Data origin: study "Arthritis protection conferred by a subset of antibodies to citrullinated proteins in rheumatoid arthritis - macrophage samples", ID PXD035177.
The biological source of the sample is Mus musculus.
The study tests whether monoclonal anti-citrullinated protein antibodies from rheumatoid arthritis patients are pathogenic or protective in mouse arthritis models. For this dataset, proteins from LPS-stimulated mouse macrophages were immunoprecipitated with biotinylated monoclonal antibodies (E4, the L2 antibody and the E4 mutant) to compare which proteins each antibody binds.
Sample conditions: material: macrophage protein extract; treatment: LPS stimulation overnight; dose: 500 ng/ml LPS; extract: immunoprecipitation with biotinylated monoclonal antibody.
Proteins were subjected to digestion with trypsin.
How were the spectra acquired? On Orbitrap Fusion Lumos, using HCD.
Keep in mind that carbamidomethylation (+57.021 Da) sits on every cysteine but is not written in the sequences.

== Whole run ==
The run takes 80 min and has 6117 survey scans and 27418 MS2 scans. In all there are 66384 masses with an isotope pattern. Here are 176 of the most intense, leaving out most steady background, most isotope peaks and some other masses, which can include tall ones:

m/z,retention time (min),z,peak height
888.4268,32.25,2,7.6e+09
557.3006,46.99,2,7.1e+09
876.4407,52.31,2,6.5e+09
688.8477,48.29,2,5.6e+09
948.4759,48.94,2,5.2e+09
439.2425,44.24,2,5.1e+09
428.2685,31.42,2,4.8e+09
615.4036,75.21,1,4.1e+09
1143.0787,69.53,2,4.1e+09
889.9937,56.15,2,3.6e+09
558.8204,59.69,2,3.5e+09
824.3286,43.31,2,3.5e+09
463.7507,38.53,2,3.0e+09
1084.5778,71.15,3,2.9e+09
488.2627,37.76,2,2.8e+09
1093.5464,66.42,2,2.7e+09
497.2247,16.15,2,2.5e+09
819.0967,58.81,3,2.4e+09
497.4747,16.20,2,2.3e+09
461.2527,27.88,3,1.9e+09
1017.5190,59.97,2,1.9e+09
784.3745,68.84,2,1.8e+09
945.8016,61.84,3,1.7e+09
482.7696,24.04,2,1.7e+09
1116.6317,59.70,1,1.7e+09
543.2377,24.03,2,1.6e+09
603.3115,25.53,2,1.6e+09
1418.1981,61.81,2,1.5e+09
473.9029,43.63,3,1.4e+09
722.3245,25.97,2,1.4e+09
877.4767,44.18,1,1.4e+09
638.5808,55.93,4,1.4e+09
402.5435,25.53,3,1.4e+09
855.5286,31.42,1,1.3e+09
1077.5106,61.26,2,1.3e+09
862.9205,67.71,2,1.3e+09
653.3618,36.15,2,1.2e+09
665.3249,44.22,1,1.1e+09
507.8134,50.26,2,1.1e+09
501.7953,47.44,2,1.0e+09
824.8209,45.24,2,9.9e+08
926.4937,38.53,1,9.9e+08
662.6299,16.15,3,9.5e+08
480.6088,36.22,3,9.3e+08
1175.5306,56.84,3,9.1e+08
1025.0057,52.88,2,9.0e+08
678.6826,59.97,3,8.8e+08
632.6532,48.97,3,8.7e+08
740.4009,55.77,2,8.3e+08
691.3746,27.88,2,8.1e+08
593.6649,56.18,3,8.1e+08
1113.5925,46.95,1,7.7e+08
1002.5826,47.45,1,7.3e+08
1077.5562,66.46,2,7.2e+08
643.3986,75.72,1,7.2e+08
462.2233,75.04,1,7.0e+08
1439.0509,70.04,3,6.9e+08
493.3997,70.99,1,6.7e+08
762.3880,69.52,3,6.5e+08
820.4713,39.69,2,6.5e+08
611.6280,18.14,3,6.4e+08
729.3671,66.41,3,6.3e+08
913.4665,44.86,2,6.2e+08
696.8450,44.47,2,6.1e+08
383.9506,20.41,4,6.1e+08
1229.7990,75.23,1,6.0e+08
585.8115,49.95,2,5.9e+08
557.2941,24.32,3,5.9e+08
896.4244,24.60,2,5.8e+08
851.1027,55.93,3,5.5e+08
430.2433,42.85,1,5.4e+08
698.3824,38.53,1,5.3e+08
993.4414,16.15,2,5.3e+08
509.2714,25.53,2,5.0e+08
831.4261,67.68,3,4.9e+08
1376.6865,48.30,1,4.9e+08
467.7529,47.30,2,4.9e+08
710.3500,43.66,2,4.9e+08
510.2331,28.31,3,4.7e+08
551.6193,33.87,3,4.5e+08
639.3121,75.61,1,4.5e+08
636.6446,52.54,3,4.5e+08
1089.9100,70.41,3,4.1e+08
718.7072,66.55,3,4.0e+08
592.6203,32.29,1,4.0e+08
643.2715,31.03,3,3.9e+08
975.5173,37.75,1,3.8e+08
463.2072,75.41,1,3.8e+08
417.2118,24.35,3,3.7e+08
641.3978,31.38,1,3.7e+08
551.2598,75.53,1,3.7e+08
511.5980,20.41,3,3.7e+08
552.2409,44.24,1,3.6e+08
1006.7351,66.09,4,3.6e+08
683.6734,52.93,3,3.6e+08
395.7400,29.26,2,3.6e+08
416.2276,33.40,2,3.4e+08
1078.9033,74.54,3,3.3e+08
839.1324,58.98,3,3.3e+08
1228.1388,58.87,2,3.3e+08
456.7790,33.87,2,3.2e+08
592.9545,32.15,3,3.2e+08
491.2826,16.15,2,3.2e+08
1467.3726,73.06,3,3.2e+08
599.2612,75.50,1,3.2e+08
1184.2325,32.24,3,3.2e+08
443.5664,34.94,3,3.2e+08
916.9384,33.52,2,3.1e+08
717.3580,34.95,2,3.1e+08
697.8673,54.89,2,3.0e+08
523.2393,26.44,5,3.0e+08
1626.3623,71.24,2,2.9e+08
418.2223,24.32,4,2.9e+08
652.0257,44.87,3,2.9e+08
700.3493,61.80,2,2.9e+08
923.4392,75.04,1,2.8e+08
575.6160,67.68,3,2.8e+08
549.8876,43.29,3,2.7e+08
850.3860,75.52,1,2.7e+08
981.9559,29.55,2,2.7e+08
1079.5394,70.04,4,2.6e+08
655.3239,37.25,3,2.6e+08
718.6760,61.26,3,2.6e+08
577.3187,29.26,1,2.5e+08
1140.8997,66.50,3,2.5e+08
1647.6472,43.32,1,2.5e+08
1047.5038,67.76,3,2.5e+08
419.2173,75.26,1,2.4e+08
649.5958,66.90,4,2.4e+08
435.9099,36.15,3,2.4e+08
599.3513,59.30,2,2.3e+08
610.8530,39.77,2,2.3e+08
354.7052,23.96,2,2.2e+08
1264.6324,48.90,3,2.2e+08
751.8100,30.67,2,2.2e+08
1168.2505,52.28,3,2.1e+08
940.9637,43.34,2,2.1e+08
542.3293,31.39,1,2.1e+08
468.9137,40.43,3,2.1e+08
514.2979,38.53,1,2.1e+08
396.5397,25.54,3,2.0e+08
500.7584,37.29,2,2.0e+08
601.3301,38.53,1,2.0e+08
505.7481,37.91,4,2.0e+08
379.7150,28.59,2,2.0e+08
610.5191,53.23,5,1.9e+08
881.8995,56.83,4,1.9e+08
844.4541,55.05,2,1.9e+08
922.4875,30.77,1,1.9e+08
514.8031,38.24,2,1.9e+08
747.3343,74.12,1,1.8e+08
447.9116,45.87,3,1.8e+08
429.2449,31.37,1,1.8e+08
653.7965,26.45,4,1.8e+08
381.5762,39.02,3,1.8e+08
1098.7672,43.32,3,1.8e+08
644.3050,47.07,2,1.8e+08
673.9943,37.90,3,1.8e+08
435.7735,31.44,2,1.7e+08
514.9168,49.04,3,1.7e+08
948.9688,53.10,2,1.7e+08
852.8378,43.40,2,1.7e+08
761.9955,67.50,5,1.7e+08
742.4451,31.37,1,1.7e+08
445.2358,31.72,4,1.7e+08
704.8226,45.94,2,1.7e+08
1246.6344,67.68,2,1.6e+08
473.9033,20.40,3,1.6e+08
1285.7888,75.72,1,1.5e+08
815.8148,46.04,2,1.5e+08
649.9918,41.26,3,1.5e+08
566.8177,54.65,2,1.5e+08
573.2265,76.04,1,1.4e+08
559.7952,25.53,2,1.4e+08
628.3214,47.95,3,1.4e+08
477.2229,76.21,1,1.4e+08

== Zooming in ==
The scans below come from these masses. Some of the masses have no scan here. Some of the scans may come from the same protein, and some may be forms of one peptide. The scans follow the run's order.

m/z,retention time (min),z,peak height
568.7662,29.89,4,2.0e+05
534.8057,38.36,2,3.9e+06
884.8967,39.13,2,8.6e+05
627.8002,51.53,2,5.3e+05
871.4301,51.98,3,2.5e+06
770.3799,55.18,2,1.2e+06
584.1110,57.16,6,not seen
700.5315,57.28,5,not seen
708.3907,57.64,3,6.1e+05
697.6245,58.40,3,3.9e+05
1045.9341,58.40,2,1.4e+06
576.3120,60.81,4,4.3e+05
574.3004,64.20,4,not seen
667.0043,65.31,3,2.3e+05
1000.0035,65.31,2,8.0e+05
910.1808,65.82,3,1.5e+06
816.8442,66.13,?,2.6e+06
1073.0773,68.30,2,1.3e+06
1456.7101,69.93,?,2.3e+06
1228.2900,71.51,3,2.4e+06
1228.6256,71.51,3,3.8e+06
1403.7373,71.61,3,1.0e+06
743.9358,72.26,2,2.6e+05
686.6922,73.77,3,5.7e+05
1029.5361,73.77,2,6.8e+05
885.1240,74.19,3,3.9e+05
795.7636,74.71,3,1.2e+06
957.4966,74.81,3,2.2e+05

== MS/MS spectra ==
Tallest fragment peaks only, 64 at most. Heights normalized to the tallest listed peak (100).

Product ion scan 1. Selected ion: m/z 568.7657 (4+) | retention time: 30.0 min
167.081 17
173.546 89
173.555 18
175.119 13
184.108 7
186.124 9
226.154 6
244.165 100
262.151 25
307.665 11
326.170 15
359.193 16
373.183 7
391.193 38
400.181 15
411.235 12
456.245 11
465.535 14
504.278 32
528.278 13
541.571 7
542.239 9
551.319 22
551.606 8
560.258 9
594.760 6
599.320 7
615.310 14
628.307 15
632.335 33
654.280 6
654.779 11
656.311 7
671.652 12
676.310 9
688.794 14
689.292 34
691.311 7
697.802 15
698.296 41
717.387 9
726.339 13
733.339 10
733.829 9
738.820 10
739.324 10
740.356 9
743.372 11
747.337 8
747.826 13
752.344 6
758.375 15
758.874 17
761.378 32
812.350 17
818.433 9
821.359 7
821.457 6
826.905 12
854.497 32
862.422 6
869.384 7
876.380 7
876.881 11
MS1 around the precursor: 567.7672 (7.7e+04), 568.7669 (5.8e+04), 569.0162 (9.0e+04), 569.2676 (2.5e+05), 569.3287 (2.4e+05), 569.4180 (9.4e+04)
Marked peaks: 175.119 y1; 262.151 y2; 307.665 y5-18^2; 373.183 y3-18; 391.193 y3; 504.278 y4; 551.606 y14^3; 615.310 y5-17; 632.335 y5; 654.280 b12-18^2; 654.779 b12-17^2; 671.652 y18^3; 697.802 b13-18^2; 698.296 b13-17^2; 743.372 y6-18; 747.337 b14-18^2; 747.826 b14-17^2; 758.375 y13^2; 758.874 y13^2+i; 761.378 y6; 812.350 b15-17^2; 826.905 y14^2; 862.422 y15^2; 876.380 b16-17^2; 876.881 b16-17^2+i
Peptide matches: {"QMMSAAHGREPESVEQLESR": "confident"}
From: Sorting nexin-8 (Snx8, Q8CFD4)

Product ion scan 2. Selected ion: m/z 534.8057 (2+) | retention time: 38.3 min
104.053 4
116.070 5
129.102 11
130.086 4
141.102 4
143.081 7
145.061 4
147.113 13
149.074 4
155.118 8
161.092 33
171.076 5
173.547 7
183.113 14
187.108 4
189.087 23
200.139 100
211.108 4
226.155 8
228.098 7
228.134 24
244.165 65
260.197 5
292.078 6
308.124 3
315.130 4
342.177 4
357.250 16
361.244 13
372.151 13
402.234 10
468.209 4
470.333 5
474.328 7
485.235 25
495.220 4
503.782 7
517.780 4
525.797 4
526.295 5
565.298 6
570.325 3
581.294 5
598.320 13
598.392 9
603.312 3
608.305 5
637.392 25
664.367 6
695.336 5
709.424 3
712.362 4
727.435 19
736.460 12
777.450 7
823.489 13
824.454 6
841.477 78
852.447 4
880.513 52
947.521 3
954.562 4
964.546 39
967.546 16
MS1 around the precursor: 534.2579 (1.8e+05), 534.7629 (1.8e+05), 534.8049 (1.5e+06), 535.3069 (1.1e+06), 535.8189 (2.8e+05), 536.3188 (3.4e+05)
Marked peaks: 129.102 y1-18; 130.086 y1-17; 147.113 y1; 200.139 a2; 211.108 b2-17; 226.155 y2-18; 228.134 b2; 244.165 y2; 342.177 b3; 357.250 y3; 372.151 internal-NEQ; 470.333 y4; 485.235 internal-LNEQ; 525.797 prec-18^2; 526.295 prec-17^2; 598.392 y5; 695.336 b6-17; 709.424 y6-18; 712.362 b6; 727.435 y6; 824.454 y7-17; 841.477 y7; 954.562 y8
Peptide matches: {"NLNEQLLPK": "confident"}
From: Nck-associated protein 1-like (Nckap1l, Q8K1X4)

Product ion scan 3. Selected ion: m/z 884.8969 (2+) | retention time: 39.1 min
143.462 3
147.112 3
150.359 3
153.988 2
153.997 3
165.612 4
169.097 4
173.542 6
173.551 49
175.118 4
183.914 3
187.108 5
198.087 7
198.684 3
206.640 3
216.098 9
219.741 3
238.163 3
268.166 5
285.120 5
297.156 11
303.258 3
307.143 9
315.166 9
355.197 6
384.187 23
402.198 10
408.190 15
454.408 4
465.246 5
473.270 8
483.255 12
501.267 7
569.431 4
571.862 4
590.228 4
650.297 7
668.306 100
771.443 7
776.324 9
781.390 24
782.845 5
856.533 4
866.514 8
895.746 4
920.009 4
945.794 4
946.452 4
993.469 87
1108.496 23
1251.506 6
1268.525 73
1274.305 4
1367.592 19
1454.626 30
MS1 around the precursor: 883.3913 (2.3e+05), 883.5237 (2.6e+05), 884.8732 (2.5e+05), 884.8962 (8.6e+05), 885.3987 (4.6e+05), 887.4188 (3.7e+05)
Marked peaks: 147.112 y1; 169.097 b2-18; 187.108 b2; 198.087 internal-SQ-18; 216.098 internal-SQ; 297.156 b3-18; 307.143 y2; 315.166 b3; 384.187 b4-18; 402.198 b4; 408.190 y3; 473.270 a5; 483.255 b5-18; 501.267 b5; 650.297 y5-18; 668.306 y5; 776.324 b7; 781.390 y6; 782.845 y13-18^2; 993.469 y8; 1108.496 y9; 1251.506 y10-17; 1268.525 y10; 1367.592 y11; 1454.626 y12
Peptide matches: {"VSQSVCDPDLPYTCK": "confident"}
From: T-lymphocyte surface antigen Ly-9 (Ly9, Q01965)

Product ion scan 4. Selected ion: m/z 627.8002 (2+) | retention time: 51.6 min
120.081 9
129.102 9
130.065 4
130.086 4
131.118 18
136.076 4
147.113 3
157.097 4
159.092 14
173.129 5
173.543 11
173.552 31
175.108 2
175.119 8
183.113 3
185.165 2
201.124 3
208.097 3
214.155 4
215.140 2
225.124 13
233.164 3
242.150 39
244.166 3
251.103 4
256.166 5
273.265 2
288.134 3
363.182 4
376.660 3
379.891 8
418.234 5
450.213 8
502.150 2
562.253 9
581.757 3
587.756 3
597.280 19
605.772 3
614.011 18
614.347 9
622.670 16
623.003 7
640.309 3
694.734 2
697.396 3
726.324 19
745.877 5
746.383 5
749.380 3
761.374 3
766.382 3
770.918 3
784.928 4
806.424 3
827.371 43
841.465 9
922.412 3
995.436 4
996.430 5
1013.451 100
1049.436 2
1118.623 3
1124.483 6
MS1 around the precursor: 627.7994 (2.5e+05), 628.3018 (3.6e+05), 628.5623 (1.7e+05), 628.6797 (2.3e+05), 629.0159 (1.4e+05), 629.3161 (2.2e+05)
Marked peaks: 120.081 Imm-F; 159.092 Imm-W; 175.119 y1; 214.155 a2; 225.124 b2-17; 242.150 b2; 288.134 internal-WT; 363.182 y3; 450.213 y4; 562.253 y9-18^2; 597.280 y5; 640.309 b5-18; 726.324 y6; 827.371 y7; 995.436 y8-18; 996.430 y8-17; 1013.451 y8; 1124.483 y9-17
Peptide matches: {"LQWTEFSGMR": "confident"}
From: Inactive ubiquitin thioesterase OTULINL (Otulinl, Q3TVP5)

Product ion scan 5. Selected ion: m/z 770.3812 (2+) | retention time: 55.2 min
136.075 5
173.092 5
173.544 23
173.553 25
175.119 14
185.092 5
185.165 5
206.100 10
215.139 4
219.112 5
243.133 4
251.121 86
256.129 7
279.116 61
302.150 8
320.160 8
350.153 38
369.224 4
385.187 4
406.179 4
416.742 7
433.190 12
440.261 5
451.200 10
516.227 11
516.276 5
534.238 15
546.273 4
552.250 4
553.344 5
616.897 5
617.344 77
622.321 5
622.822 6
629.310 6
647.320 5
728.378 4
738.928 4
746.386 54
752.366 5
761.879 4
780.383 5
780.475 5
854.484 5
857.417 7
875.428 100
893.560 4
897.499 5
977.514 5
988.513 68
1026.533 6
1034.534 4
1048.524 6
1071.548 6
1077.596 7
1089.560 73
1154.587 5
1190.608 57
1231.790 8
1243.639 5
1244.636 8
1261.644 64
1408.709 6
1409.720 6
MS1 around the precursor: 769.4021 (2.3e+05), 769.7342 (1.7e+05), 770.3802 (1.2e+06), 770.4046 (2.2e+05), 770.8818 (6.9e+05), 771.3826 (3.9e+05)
Marked peaks: 173.092 internal-AT; 175.119 y1; 215.139 internal-TL; 219.112 internal-FA; 243.133 internal-LE; 251.121 a2; 279.116 b2; 302.150 internal-FAT-18; 320.160 internal-FAT; 350.153 b3; 433.190 b4-18; 451.200 b4; 534.238 b5-18; 552.250 b5; 617.344 y5; 622.321 y11-18^2; 622.822 y11-18^2+i; 647.320 b6-18; 728.378 y6-18; 746.386 y6; 857.417 y7-18; 875.428 y7; 988.513 y8; 1071.548 y9-18; 1089.560 y9; 1190.608 y10; 1243.639 y11-18; 1261.644 y11; 1408.709 y12; 1409.720 y12+i
Peptide matches: {"MFATTLEEPTMLR": "confident"}
From: Nck-associated protein 1-like (Nckap1l, Q8K1X4)

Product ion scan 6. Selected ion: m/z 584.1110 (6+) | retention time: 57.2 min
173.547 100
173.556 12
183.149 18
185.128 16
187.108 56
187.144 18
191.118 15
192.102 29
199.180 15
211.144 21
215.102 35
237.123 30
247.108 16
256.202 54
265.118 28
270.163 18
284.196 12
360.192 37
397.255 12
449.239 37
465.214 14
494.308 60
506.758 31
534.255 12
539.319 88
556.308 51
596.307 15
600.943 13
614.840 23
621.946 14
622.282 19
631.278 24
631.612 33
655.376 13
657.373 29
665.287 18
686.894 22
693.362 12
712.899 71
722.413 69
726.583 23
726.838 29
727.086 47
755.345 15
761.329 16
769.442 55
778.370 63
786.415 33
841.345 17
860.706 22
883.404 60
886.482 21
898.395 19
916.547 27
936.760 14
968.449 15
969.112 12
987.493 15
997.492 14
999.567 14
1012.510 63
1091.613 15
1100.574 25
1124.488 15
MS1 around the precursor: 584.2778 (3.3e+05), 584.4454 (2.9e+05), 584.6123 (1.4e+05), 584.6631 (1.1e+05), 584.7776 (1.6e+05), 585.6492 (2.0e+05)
Marked peaks: 237.123 a2; 247.108 b2-18; 265.118 b2; 360.192 b3-18; 397.255 y3; 449.239 b4; 494.308 y4; 506.758 y8^2; 596.307 b5; 657.373 y5; 693.362 b6; 786.415 y6; 860.706 y20^3; 898.395 y21^3; 968.449 y23^3; 1012.510 y8
Peptide matches: {"YTIAFPLICAHFVHCVHEMCPEEYPHLK via the M+1 peak": "fairly confident"}
From: Nck-associated protein 1-like (Nckap1l, Q8K1X4)

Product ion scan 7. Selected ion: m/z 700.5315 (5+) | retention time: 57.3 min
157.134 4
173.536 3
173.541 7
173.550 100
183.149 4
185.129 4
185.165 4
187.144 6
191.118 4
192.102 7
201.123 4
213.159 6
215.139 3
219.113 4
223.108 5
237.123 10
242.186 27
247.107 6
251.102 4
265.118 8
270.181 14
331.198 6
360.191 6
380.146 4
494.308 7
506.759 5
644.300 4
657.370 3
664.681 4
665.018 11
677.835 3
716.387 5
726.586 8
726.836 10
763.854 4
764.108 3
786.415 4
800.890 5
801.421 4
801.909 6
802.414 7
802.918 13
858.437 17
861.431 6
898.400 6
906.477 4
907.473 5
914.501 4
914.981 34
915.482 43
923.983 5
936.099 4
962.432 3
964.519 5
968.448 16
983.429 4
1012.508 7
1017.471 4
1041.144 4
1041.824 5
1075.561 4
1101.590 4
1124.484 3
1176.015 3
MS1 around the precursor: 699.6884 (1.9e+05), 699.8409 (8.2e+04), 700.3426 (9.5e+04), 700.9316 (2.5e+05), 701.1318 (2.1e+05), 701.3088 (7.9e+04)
Marked peaks: 237.123 a2; 242.186 y2-18; 247.107 b2-18; 265.118 b2; 360.191 b3-18; 494.308 y4; 506.759 y8^2; 657.370 y5; 786.415 y6; 898.400 y21^3; 936.099 y22^3; 968.448 y23^3; 983.429 y15^2; 1012.508 y8; 1017.471 y24^3; 1041.144 y25^3
Peptide matches: {"YTIAFPLICAHFVHCVHEMCPEEYPHLK": "fairly confident"}
From: Nck-associated protein 1-like (Nckap1l, Q8K1X4)

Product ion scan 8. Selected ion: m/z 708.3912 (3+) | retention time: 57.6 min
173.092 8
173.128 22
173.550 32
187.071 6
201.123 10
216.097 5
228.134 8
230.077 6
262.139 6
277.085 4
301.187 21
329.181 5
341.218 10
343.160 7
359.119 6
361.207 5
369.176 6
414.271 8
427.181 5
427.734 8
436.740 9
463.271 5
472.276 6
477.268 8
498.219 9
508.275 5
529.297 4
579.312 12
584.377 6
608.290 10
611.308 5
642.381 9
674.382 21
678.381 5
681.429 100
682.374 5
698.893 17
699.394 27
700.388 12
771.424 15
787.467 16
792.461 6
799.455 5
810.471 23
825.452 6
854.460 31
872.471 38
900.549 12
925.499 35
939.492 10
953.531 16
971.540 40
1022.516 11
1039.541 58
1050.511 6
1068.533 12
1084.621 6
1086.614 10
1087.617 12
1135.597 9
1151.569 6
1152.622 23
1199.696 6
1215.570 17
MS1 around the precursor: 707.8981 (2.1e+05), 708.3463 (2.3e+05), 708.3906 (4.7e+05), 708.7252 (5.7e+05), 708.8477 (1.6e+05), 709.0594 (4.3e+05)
Marked peaks: 173.092 b2; 228.134 internal-LN; 230.077 internal-ND; 301.187 y3; 341.218 y7^2; 343.160 internal-LND; 359.119 internal-NDE; 414.271 y4; 427.734 b8-18^2; 436.740 b8^2; 477.268 b9-18^2; 529.297 b5; 584.377 y6; 642.381 b6; 681.429 y7; 771.424 b7; 792.461 y8-18; 810.471 y8; 854.460 b8-18; 872.471 b8; 925.499 y9; 953.531 b9-18; 971.540 b9; 1022.516 y10-17; 1039.541 y10; 1084.621 b10; 1135.597 y11-17; 1152.622 y11
Peptide matches: {"TAVKELETVLNDEPGLLGPK": "confident"}
From: Nck-associated protein 1-like (Nckap1l, Q8K1X4)
Likely interfering peptide: TVM[Oxidation]ENFVAFVDK, 2+, precursor 708.35. Ions: 201.123 b2; 262.139 y2; 361.207 y3; 508.275 y4; 579.312 y5; 678.381 y6; 825.452 y7; 939.492 y8; 1068.533 y9; 1215.570 y10

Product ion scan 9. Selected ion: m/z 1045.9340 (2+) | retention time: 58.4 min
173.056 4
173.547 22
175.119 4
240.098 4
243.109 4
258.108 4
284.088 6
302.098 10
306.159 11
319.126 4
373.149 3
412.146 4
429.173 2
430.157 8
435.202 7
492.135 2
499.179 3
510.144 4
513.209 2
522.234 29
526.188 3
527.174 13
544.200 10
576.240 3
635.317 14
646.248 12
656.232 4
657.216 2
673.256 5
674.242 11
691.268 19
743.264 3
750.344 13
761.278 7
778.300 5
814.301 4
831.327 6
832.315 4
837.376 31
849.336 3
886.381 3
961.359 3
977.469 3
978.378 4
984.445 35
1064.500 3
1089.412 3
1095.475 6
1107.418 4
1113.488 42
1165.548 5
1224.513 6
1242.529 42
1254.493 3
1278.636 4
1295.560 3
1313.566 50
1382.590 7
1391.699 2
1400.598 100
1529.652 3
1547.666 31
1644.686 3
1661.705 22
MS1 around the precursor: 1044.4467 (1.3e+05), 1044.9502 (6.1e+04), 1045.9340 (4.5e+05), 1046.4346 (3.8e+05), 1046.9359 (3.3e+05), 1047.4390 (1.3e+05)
Marked peaks: 173.056 b2; 175.119 y1; 240.098 internal-EQ-18; 243.109 internal-QN; 258.108 internal-EQ; 284.088 b3-18; 302.098 b3; 306.159 y2; 412.146 b4-18; 429.173 internal-GEQN; 430.157 b4; 435.202 y3; 522.234 y4; 526.188 b5-18; 527.174 b5-17; 544.200 b5; 635.317 y5; 673.256 b6-18; 674.242 b6-17; 691.268 b6; 750.344 y6; 761.278 b7-17; 778.300 b7; 831.327 b8-18; 832.315 b8-17; 837.376 y7; 849.336 b8; 886.381 y15-18^2; 961.359 b9-17; 978.378 b9; 984.445 y8; 1089.412 b10-18; 1095.475 y9-18; 1107.418 b10; 1113.488 y9; 1224.513 y10-18; 1242.529 y10; 1254.493 b11; 1295.560 y11-18; 1313.566 y11; 1382.590 y12-18; 1400.598 y12; 1529.652 y13-18; 1547.666 y13; 1644.686 y14-17; 1661.705 y14
Peptide matches: {"DGEQNFSAEEFSDISEMR": "confident"}
From: Nck-associated protein 1-like (Nckap1l, Q8K1X4)

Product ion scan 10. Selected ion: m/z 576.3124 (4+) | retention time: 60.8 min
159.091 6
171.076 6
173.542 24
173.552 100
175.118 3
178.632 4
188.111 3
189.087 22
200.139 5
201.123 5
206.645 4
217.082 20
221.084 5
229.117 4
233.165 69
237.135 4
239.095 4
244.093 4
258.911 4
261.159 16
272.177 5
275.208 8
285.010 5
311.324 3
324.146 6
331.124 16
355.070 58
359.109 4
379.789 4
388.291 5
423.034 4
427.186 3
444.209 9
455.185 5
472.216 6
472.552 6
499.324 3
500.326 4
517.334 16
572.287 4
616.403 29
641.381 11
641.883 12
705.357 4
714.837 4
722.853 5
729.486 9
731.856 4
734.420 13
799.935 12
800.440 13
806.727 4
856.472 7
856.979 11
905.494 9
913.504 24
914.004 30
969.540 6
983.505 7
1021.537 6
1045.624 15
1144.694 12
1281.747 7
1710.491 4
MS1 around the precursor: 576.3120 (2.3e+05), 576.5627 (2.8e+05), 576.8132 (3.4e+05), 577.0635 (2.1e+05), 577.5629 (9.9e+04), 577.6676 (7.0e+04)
Marked peaks: 159.091 Imm-W; 233.165 a2; 261.159 b2; 275.208 y2; 331.124 internal-SEN; 388.291 y3; 444.209 internal-LSEN; 455.185 internal-MWH; 499.324 y4-18; 517.334 y4; 616.403 y5; 641.381 y11^2; 641.883 y11^2+i; 714.837 b12-17^2; 729.486 y6; 734.420 y12^2; 799.935 y13^2; 800.440 y13^2+i; 856.472 y14^2; 856.979 y14^2+i; 913.504 y15^2; 914.004 y15^2+i; 1021.537 y17^2; 1045.624 y9; 1144.694 y10; 1281.747 y11
Peptide matches: {"FLSENLMWHVTSQIVELKK": "confident"}
From: Nck-associated protein 1-like (Nckap1l, Q8K1X4)

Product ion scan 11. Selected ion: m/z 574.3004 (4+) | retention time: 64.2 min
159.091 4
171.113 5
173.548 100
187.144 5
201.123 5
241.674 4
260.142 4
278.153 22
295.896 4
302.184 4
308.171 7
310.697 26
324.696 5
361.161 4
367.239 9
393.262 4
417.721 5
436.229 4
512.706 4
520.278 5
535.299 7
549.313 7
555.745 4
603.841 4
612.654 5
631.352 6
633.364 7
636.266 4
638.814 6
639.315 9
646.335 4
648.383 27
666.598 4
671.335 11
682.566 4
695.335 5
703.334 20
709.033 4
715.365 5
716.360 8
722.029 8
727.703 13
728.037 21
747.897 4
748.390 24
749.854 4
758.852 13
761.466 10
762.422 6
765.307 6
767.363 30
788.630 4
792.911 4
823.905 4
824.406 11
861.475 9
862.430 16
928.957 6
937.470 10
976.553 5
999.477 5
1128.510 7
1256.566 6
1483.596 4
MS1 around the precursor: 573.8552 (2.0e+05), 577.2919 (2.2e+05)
Marked peaks: 171.113 b2; 260.142 y2-18; 278.153 y2; 308.171 internal-GLH; 324.696 b6^2; 436.229 internal-GLHQ; 549.313 b5; 631.352 b6-17; 636.266 y5; 638.814 y10^2; 639.315 y10^2+i; 648.383 b6; 703.334 y11^2; 727.703 y18^3; 728.037 y18^3+i; 758.852 y12-17^2; 761.466 b7; 765.307 y6; 767.363 y12^2; 823.905 y13^2; 928.957 y15-17^2; 937.470 y15^2
Peptide matches: {"LGLHQVLQELREIENEDMK": "confident"}
From: Protein diaphanous homolog 1 (Diaph1, O08808)
Likely interfering peptide: TADKIEGFLDIMEIK, 3+, precursor 574.97. Ions: 520.278 y4; 633.364 y5; 715.365 b7; 748.390 y6; 861.475 y7; 862.430 b8

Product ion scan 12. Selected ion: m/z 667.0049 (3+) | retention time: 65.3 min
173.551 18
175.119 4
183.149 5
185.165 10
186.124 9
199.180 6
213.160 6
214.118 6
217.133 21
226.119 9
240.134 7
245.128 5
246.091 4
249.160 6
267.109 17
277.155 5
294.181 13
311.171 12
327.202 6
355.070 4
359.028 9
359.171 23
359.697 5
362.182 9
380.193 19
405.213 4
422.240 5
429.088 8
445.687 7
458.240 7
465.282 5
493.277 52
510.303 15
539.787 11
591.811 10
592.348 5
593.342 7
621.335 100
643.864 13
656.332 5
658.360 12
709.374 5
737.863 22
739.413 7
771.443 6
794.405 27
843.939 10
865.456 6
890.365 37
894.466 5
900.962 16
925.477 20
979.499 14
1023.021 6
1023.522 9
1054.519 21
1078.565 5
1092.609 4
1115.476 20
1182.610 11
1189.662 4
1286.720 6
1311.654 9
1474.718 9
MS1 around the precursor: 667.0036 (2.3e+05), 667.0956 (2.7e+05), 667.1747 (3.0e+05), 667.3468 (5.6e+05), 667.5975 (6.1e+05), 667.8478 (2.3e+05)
Marked peaks: 175.119 y1; 199.180 a2; 445.687 y7^2; 658.360 b6; 771.443 b7; 890.365 y7; 1092.609 b10-17; 1115.476 y9; 1189.662 b11-17
Peptide matches: {"LLSALCILPQPEDMNER": "fairly confident"}
From: Protein diaphanous homolog 1 (Diaph1, O08808)
Likely interfering peptide: HELLQPFNVLYEKEGEFVAQFK, 4+, precursor 667.10. Ions: 267.109 b2; 294.181 y2; 380.193 b3; 422.240 y3; 493.277 b4; 592.348 y5; 621.335 b5; 739.413 y6; 865.456 b7; 925.477 y8; 979.499 b8; 1054.519 y9; 1078.565 b9; 1182.610 y10; 1311.654 y11; 1474.718 y12

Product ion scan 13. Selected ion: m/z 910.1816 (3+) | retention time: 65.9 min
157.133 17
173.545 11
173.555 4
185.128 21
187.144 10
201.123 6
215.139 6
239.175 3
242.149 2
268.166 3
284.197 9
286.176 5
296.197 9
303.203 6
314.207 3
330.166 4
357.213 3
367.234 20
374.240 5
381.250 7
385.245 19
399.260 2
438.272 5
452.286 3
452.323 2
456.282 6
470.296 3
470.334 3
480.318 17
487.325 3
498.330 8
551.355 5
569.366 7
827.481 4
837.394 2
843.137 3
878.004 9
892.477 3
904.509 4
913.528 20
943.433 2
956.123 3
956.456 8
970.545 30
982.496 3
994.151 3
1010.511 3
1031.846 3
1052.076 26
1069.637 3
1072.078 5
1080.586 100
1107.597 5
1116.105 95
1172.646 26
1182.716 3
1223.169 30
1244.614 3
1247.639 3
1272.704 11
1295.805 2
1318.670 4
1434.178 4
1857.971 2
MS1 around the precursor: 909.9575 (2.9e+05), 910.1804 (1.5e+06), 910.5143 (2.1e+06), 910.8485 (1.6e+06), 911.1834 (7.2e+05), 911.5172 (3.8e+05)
Marked peaks: 157.133 a2; 185.128 b2; 187.144 internal-TL-28; 201.123 internal-VT; 215.139 internal-TL; 242.149 internal-LAG; 284.197 b3; 286.176 y3-17; 296.197 internal-IVT-18; 303.203 y3; 314.207 internal-IVT; 330.166 internal-SEL; 357.213 y4-17; 367.234 b4-18; 374.240 y4; 385.245 b4; 470.296 y5-17; 470.334 a5; 480.318 b5-18; 487.325 y5; 498.330 b5; 551.355 b6-18; 569.366 b6; 827.481 y15^2; 878.004 y16^2; 904.509 prec-17^3; 913.528 y9; 970.545 y18^2; 1052.076 y19^2; 1069.637 y10; 1072.078 y20-17^2; 1080.586 y20^2; 1107.597 y21-17^2; 1116.105 y21^2; 1172.646 y22^2; 1182.716 y11; 1223.169 y23^2; 1272.704 y24^2; 1295.805 y12
Peptide matches: {"AIVTLAGYNATTQEILRPSELLAGVK": "confident"}
From: Nck-associated protein 1-like (Nckap1l, Q8K1X4)

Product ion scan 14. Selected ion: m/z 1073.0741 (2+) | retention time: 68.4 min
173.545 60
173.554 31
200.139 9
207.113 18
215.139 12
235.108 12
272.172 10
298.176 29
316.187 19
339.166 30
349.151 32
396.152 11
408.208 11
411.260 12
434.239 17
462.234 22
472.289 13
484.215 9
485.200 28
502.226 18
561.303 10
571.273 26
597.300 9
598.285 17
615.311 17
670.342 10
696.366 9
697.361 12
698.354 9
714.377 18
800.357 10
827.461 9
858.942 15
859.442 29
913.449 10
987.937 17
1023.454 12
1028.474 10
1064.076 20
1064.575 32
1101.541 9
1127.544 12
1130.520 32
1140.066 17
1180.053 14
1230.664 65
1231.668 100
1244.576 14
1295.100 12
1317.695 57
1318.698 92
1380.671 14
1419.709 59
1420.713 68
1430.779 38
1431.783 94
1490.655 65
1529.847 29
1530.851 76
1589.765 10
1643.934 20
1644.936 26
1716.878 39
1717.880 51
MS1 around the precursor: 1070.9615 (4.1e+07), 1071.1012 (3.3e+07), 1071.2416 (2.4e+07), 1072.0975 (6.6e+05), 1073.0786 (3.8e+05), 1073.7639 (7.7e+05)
Marked peaks: 272.172 y2; 298.176 internal-LSP; 411.260 internal-ISLP; 472.289 y4; 484.215 b6-18; 485.200 b6-17; 502.226 b6; 597.300 b7-18; 598.285 b7-17; 615.311 b7; 696.366 b8-18; 697.361 b8-17; 714.377 b8; 827.461 b9; 1064.076 prec-18^2; 1064.575 prec-17^2; 1231.668 y11; 1318.698 y12; 1431.783 y13; 1530.851 y14; 1643.934 y15; 1644.936 y15+i
Peptide matches: {"QASSGAIVLSPAMQ[Deamidated]AFISLPR": "leaning", "QASSGAIVLSPAMQAFISLPR via the M+1 peak": "doubtful"}
From: Nck-associated protein 1-like (Nckap1l, Q8K1X4), if the peptide is right

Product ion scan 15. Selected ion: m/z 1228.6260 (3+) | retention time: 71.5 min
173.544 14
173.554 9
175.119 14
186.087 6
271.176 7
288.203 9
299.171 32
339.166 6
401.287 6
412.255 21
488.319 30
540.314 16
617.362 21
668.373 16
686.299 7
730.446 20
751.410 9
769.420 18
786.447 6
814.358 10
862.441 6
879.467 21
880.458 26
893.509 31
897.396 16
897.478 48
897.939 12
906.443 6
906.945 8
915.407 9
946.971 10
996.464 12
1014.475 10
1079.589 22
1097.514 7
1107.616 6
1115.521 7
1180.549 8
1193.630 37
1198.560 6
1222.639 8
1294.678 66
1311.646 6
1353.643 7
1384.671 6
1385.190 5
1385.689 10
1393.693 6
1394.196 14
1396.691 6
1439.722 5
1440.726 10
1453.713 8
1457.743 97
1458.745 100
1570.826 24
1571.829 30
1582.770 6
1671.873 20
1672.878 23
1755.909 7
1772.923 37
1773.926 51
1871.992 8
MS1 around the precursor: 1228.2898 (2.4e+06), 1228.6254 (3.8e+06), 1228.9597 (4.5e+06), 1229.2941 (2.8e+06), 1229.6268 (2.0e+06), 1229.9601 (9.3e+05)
Marked peaks: 175.119 y1; 186.087 b2; 271.176 a3; 288.203 y2; 299.171 b3; 401.287 y3; 412.255 b4; 488.319 y4; 540.314 b5; 617.362 y5; 668.373 b6; 730.446 y6; 751.410 b7-18; 769.420 b7; 879.467 b8-18; 880.458 b8-17; 893.509 y7; 897.478 b8; 1079.589 y8; 1107.616 b10; 1193.630 y9; 1222.639 b11; 1294.678 y10; 1385.190 y24-17^2; 1385.689 y24-17^2+i; 1393.693 y24^2; 1394.196 y24^2+i; 1439.722 y11-18; 1440.726 y11-17; 1457.743 y11; 1458.745 y11+i; 1570.826 y12; 1571.829 y12+i; 1582.770 b15; 1671.873 y13; 1672.878 y13+i; 1755.909 y14-17; 1772.923 y14; 1773.926 y14+i; 1871.992 y15
Peptide matches: {"NALLQQTQPLDSSGEQTVTTLYTNWYLESLLR via the M+1 peak": "confident"}
From: Nck-associated protein 1-like (Nckap1l, Q8K1X4)

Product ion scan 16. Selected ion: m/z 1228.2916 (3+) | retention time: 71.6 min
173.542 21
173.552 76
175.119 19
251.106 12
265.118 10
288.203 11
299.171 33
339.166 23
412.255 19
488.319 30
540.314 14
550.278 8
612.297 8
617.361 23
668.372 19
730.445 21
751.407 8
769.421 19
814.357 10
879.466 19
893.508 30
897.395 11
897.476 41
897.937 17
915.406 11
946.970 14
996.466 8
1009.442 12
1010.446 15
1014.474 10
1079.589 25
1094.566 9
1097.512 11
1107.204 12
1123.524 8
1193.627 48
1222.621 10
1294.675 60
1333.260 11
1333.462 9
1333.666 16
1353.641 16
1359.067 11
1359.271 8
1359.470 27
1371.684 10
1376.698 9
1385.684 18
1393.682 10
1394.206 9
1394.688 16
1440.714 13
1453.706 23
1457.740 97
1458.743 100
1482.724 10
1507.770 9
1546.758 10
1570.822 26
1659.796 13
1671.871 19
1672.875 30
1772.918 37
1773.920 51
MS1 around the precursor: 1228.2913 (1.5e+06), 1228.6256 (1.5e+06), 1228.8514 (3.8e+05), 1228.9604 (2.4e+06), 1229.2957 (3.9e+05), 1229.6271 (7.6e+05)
Marked peaks: 175.119 y1; 265.118 internal-YT; 288.203 y2; 299.171 b3; 412.255 b4; 488.319 y4; 540.314 b5; 617.361 y5; 668.372 b6; 730.445 y6; 751.407 b7-18; 769.421 b7; 879.466 b8-18; 893.508 y7; 897.476 b8; 1079.589 y8; 1193.627 y9; 1294.675 y10; 1440.714 y11-17; 1457.740 y11; 1458.743 y11+i; 1570.822 y12; 1671.871 y13; 1672.875 y13+i; 1772.918 y14; 1773.920 y14+i
Peptide matches: {"NALLQQTQPLDSSGEQTVTTLYTNWYLESLLR": "confident"}
From: Nck-associated protein 1-like (Nckap1l, Q8K1X4)

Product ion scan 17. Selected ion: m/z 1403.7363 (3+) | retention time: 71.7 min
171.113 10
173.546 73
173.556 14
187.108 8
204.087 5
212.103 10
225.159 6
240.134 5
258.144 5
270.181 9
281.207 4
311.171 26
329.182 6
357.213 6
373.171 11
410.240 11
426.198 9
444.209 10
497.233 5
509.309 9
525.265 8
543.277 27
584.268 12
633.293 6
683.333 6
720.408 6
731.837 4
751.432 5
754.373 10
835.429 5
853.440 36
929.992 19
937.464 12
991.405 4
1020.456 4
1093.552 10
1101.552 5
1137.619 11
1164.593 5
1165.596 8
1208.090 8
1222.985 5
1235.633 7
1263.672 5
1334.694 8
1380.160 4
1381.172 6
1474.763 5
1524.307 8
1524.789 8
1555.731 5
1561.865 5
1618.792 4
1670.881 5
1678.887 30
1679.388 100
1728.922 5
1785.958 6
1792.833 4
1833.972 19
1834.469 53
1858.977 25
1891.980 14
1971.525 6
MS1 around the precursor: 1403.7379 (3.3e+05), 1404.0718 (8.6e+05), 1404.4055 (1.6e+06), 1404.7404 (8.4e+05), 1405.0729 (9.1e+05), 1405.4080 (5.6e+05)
Marked peaks: 171.113 b2; 240.134 internal-AVS-18; 258.144 internal-AVS; 270.181 b3; 311.171 internal-PNV; 329.182 internal-AVSA; 357.213 b4; 373.171 internal-VSAD; 410.240 b5-18; 426.198 internal-DPNV; 525.265 b6-18; 543.277 b6; 754.373 b8; 835.429 b9-18; 853.440 b9; 1164.593 b12; 1165.596 b12+i; 1678.887 y31^2; 1679.388 y31^2+i; 1833.972 y34^2; 1834.469 y34^2+i
Peptide matches: {"VAVSADPNVPN[Deamidated]VIVTRLTLVCSTAPGPLELDLTGDLESFK": "tentative"}
From: Rho GDP-dissociation inhibitor 1 (Arhgdia, Q99PT1), if the peptide is right

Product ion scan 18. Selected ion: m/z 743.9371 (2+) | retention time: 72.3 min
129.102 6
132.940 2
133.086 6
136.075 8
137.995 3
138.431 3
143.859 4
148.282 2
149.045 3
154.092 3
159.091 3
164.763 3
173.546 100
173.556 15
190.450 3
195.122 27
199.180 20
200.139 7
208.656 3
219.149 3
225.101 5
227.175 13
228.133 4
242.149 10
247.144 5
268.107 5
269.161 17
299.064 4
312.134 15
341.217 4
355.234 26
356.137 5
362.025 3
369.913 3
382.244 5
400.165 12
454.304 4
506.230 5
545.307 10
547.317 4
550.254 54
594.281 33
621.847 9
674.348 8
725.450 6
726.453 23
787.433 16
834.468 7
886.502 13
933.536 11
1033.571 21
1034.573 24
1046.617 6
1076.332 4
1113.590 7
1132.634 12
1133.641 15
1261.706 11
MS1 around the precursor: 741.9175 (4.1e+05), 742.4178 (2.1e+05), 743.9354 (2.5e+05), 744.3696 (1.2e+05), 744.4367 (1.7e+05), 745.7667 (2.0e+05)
Marked peaks: 136.075 Imm-Y; 199.180 a2; 227.175 b2; 269.161 y2; 341.217 internal-IQV; 355.234 b3; 382.244 y3; 454.304 b4; 545.307 y4; 621.847 y10-18^2; 674.348 y5; 787.433 y6; 886.502 y7; 1033.571 y8; 1034.573 y8+i; 1132.634 y9; 1133.641 y9+i
Peptide matches: {"IIQVFVLEYLHL": "confident"}
From: Glutaminyl-peptide cyclotransferase (Qpct, Q9CYK2)

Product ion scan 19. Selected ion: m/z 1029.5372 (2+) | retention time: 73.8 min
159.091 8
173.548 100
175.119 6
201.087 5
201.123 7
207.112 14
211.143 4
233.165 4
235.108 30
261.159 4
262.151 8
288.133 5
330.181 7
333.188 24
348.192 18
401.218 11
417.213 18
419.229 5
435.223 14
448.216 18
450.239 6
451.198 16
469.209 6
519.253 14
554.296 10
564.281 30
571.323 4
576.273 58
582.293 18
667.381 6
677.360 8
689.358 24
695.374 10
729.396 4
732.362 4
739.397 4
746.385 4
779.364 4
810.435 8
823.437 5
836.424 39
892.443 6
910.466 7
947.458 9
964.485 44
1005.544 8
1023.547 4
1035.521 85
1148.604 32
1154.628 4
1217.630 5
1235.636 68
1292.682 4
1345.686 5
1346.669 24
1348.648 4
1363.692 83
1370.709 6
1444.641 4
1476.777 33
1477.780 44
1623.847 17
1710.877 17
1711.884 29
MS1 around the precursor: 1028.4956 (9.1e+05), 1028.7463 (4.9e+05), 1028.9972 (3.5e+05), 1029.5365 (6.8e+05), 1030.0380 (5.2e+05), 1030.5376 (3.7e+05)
Marked peaks: 175.119 y1; 201.123 internal-IS; 207.112 a2; 233.165 internal-FI-28; 235.108 b2; 261.159 internal-FI; 262.151 y2; 330.181 b3-18; 333.188 y3; 348.192 b3; 417.213 b4-18; 435.223 b4; 448.216 y4; 519.253 y5; 554.296 a5; 564.281 b5-18; 576.273 y6; 582.293 b5; 667.381 a6; 677.360 b6-18; 689.358 y7; 695.374 b6; 823.437 b7; 836.424 y8; 910.466 b8; 947.458 y9-17; 964.485 y9; 1005.544 b9-18; 1023.547 b9; 1035.521 y10; 1148.604 y11; 1217.630 y12-18; 1235.636 y12; 1345.686 y13-18; 1346.669 y13-17; 1363.692 y13; 1476.777 y14; 1477.780 y14+i; 1623.847 y15; 1710.877 y16; 1711.884 y16+i
Peptide matches: {"AYISFIQSLAQFLGADASR": "confident"}
From: Nck-associated protein 1-like (Nckap1l, Q8K1X4)

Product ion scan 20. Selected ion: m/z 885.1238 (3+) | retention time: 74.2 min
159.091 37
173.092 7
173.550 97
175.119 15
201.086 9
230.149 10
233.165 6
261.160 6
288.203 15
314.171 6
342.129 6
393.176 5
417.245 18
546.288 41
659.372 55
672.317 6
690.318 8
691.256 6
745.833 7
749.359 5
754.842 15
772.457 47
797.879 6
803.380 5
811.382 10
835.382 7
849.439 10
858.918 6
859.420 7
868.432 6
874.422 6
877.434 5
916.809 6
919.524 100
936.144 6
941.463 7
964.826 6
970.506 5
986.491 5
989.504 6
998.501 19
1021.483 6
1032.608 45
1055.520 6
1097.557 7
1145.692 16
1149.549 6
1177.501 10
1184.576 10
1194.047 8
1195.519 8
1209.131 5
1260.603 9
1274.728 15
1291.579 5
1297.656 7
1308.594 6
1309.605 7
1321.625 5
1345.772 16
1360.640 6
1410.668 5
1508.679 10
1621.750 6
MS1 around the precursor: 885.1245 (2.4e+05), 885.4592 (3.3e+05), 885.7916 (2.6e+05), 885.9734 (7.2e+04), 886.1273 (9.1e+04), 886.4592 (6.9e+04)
Marked peaks: 173.092 internal-AE-28; 175.119 y1; 201.086 internal-AE; 230.149 b2; 233.165 internal-LF-28; 261.160 internal-LF; 288.203 y2; 314.171 b3-17; 342.129 internal-PED; 417.245 y3; 546.288 y4; 659.372 y5; 672.317 b6; 690.318 b13^2; 691.256 internal-PEDYAD; 745.833 b14-18^2; 754.842 b14^2; 772.457 y6; 811.382 b15^2; 835.382 b7; 858.918 b16-18^2; 859.420 b16-18^2+i; 919.524 y7; 941.463 b17^2; 1032.608 y8; 1145.692 y9; 1177.501 b11-18; 1195.519 b11; 1274.728 y10; 1291.579 b12-17; 1308.594 b12; 1309.605 b12+i; 1345.772 y11; 1508.679 b14; 1621.750 b15
Peptide matches: {"TKTPEDYADSSIAELLFLLEEIR": "confident"}
From: Nck-associated protein 1-like (Nckap1l, Q8K1X4)

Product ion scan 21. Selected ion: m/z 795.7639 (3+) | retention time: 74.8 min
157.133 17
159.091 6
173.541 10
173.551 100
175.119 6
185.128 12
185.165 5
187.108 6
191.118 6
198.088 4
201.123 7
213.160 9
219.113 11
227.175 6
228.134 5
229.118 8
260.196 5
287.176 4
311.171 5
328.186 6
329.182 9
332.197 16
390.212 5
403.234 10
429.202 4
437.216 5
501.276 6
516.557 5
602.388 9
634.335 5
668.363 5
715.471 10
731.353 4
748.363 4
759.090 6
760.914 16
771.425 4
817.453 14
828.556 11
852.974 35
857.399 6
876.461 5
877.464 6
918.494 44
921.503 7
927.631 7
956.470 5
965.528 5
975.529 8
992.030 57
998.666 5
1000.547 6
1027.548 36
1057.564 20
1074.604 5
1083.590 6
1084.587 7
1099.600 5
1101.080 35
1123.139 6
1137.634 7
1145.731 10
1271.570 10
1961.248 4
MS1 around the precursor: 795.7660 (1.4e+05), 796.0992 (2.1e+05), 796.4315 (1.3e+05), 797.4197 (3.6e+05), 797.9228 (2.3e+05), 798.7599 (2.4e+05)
Marked peaks: 157.133 a2; 159.091 Imm-W; 175.119 y1; 185.128 b2; 185.165 internal-LV-28; 191.118 internal-FA-28; 201.123 internal-LS; 213.160 internal-LV; 219.113 internal-FA; 229.118 internal-EV; 287.176 y4^2; 332.197 b3; 403.234 b4; 760.914 y12^2; 817.453 y13^2; 852.974 y14^2; 918.494 y15^2; 992.030 y16^2; 1027.548 y17^2; 1101.080 y18^2
Peptide matches: {"ALFAFMALSFIRDEVTWLVR": "fairly confident"}
From: Nck-associated protein 1-like (Nckap1l, Q8K1X4)

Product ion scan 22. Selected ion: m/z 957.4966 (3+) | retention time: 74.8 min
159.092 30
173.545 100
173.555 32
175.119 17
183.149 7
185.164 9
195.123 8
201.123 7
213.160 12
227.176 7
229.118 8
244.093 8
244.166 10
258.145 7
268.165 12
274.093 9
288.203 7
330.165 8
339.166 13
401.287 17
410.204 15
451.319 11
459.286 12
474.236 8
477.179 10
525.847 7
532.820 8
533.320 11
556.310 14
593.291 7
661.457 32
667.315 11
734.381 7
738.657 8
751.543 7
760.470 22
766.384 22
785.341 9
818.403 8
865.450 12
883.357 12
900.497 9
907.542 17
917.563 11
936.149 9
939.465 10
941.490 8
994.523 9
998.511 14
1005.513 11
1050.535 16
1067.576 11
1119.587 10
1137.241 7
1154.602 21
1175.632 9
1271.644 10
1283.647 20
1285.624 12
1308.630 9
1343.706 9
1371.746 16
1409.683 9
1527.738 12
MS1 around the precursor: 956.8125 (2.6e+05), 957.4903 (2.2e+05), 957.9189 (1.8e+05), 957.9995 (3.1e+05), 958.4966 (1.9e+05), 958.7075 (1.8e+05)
Marked peaks: 175.119 y1; 185.164 a2; 213.160 b2; 288.203 y2; 330.165 internal-TLD; 401.287 y3; 760.470 y6; 907.542 y7; 1050.535 y8-17; 1067.576 y8; 1154.602 y9; 1283.647 y10; 1343.706 b12
Peptide matches: {"LVVEESPFLTLDMLESCFPYVLLR": "fairly confident"}
From: Nck-associated protein 1-like (Nckap1l, Q8K1X4)

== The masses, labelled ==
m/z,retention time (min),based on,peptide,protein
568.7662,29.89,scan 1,QMMSAAHGREPESVEQLESR,Snx8
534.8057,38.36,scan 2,NLNEQLLPK,Nckap1l
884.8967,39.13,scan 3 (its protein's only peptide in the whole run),VSQSVCDPDLPYTCK,Ly9 (rests on one peptide)
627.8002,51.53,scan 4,LQWTEFSGMR,Otulinl
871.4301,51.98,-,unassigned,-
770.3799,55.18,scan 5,MFATTLEEPTMLR,Nckap1l
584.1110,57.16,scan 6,YTIAFPLICAHFVHCVHEMCPEEYPHLK via the M+1 peak,Nckap1l
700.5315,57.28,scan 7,YTIAFPLICAHFVHCVHEMCPEEYPHLK,Nckap1l
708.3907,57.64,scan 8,TAVKELETVLNDEPGLLGPK,Nckap1l
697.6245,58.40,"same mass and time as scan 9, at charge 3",DGEQNFSAEEFSDISEMR,Nckap1l
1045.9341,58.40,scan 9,DGEQNFSAEEFSDISEMR,Nckap1l
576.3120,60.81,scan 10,FLSENLMWHVTSQIVELKK,Nckap1l
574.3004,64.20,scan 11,LGLHQVLQELREIENEDMK,Diaph1
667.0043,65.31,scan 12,LLSALCILPQPEDMNER,Diaph1
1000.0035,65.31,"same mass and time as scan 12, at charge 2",LLSALCILPQPEDMNER,Diaph1
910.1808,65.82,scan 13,AIVTLAGYNATTQEILRPSELLAGVK,Nckap1l
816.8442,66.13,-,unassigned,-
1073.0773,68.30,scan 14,QASSGAIVLSPAMQ[Deamidated]AFISLPR (uncertain),"Nckap1l, if the peptide is right"
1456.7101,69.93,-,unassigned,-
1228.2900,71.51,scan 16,NALLQQTQPLDSSGEQTVTTLYTNWYLESLLR,Nckap1l
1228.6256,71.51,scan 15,NALLQQTQPLDSSGEQTVTTLYTNWYLESLLR via the M+1 peak,Nckap1l
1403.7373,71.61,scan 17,VAVSADPNVPN[Deamidated]VIVTRLTLVCSTAPGPLELDLTGDLESFK (only a guess),"Arhgdia, if the peptide is right"
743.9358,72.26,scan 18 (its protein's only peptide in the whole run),IIQVFVLEYLHL,Qpct (rests on one peptide)
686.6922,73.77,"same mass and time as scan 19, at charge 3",AYISFIQSLAQFLGADASR,Nckap1l
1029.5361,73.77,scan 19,AYISFIQSLAQFLGADASR,Nckap1l
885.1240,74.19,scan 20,TKTPEDYADSSIAELLFLLEEIR,Nckap1l
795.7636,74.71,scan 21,ALFAFMALSFIRDEVTWLVR,Nckap1l
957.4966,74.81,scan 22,LVVEESPFLTLDMLESCFPYVLLR,Nckap1l

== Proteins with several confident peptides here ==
- Scans 2, 5, 6, 7, 8, 9, 10, 13, 15, 16, 19, 20, 21 and 22: 12 peptides of Nck-associated protein 1-like (Nckap1l, Q8K1X4). These scans cover residues 346-385, 393-415, 551-591, 622-630, 720-764, 768-799, 821-838, 851-869 and 1091-1114 of its 1134 residues. Scan 14 may belong here too.
- Scans 11 and 12: 2 peptides of Protein diaphanous homolog 1 (Diaph1, O08808). These scans cover residues 253-269 and 332-350 of its 1255 residues.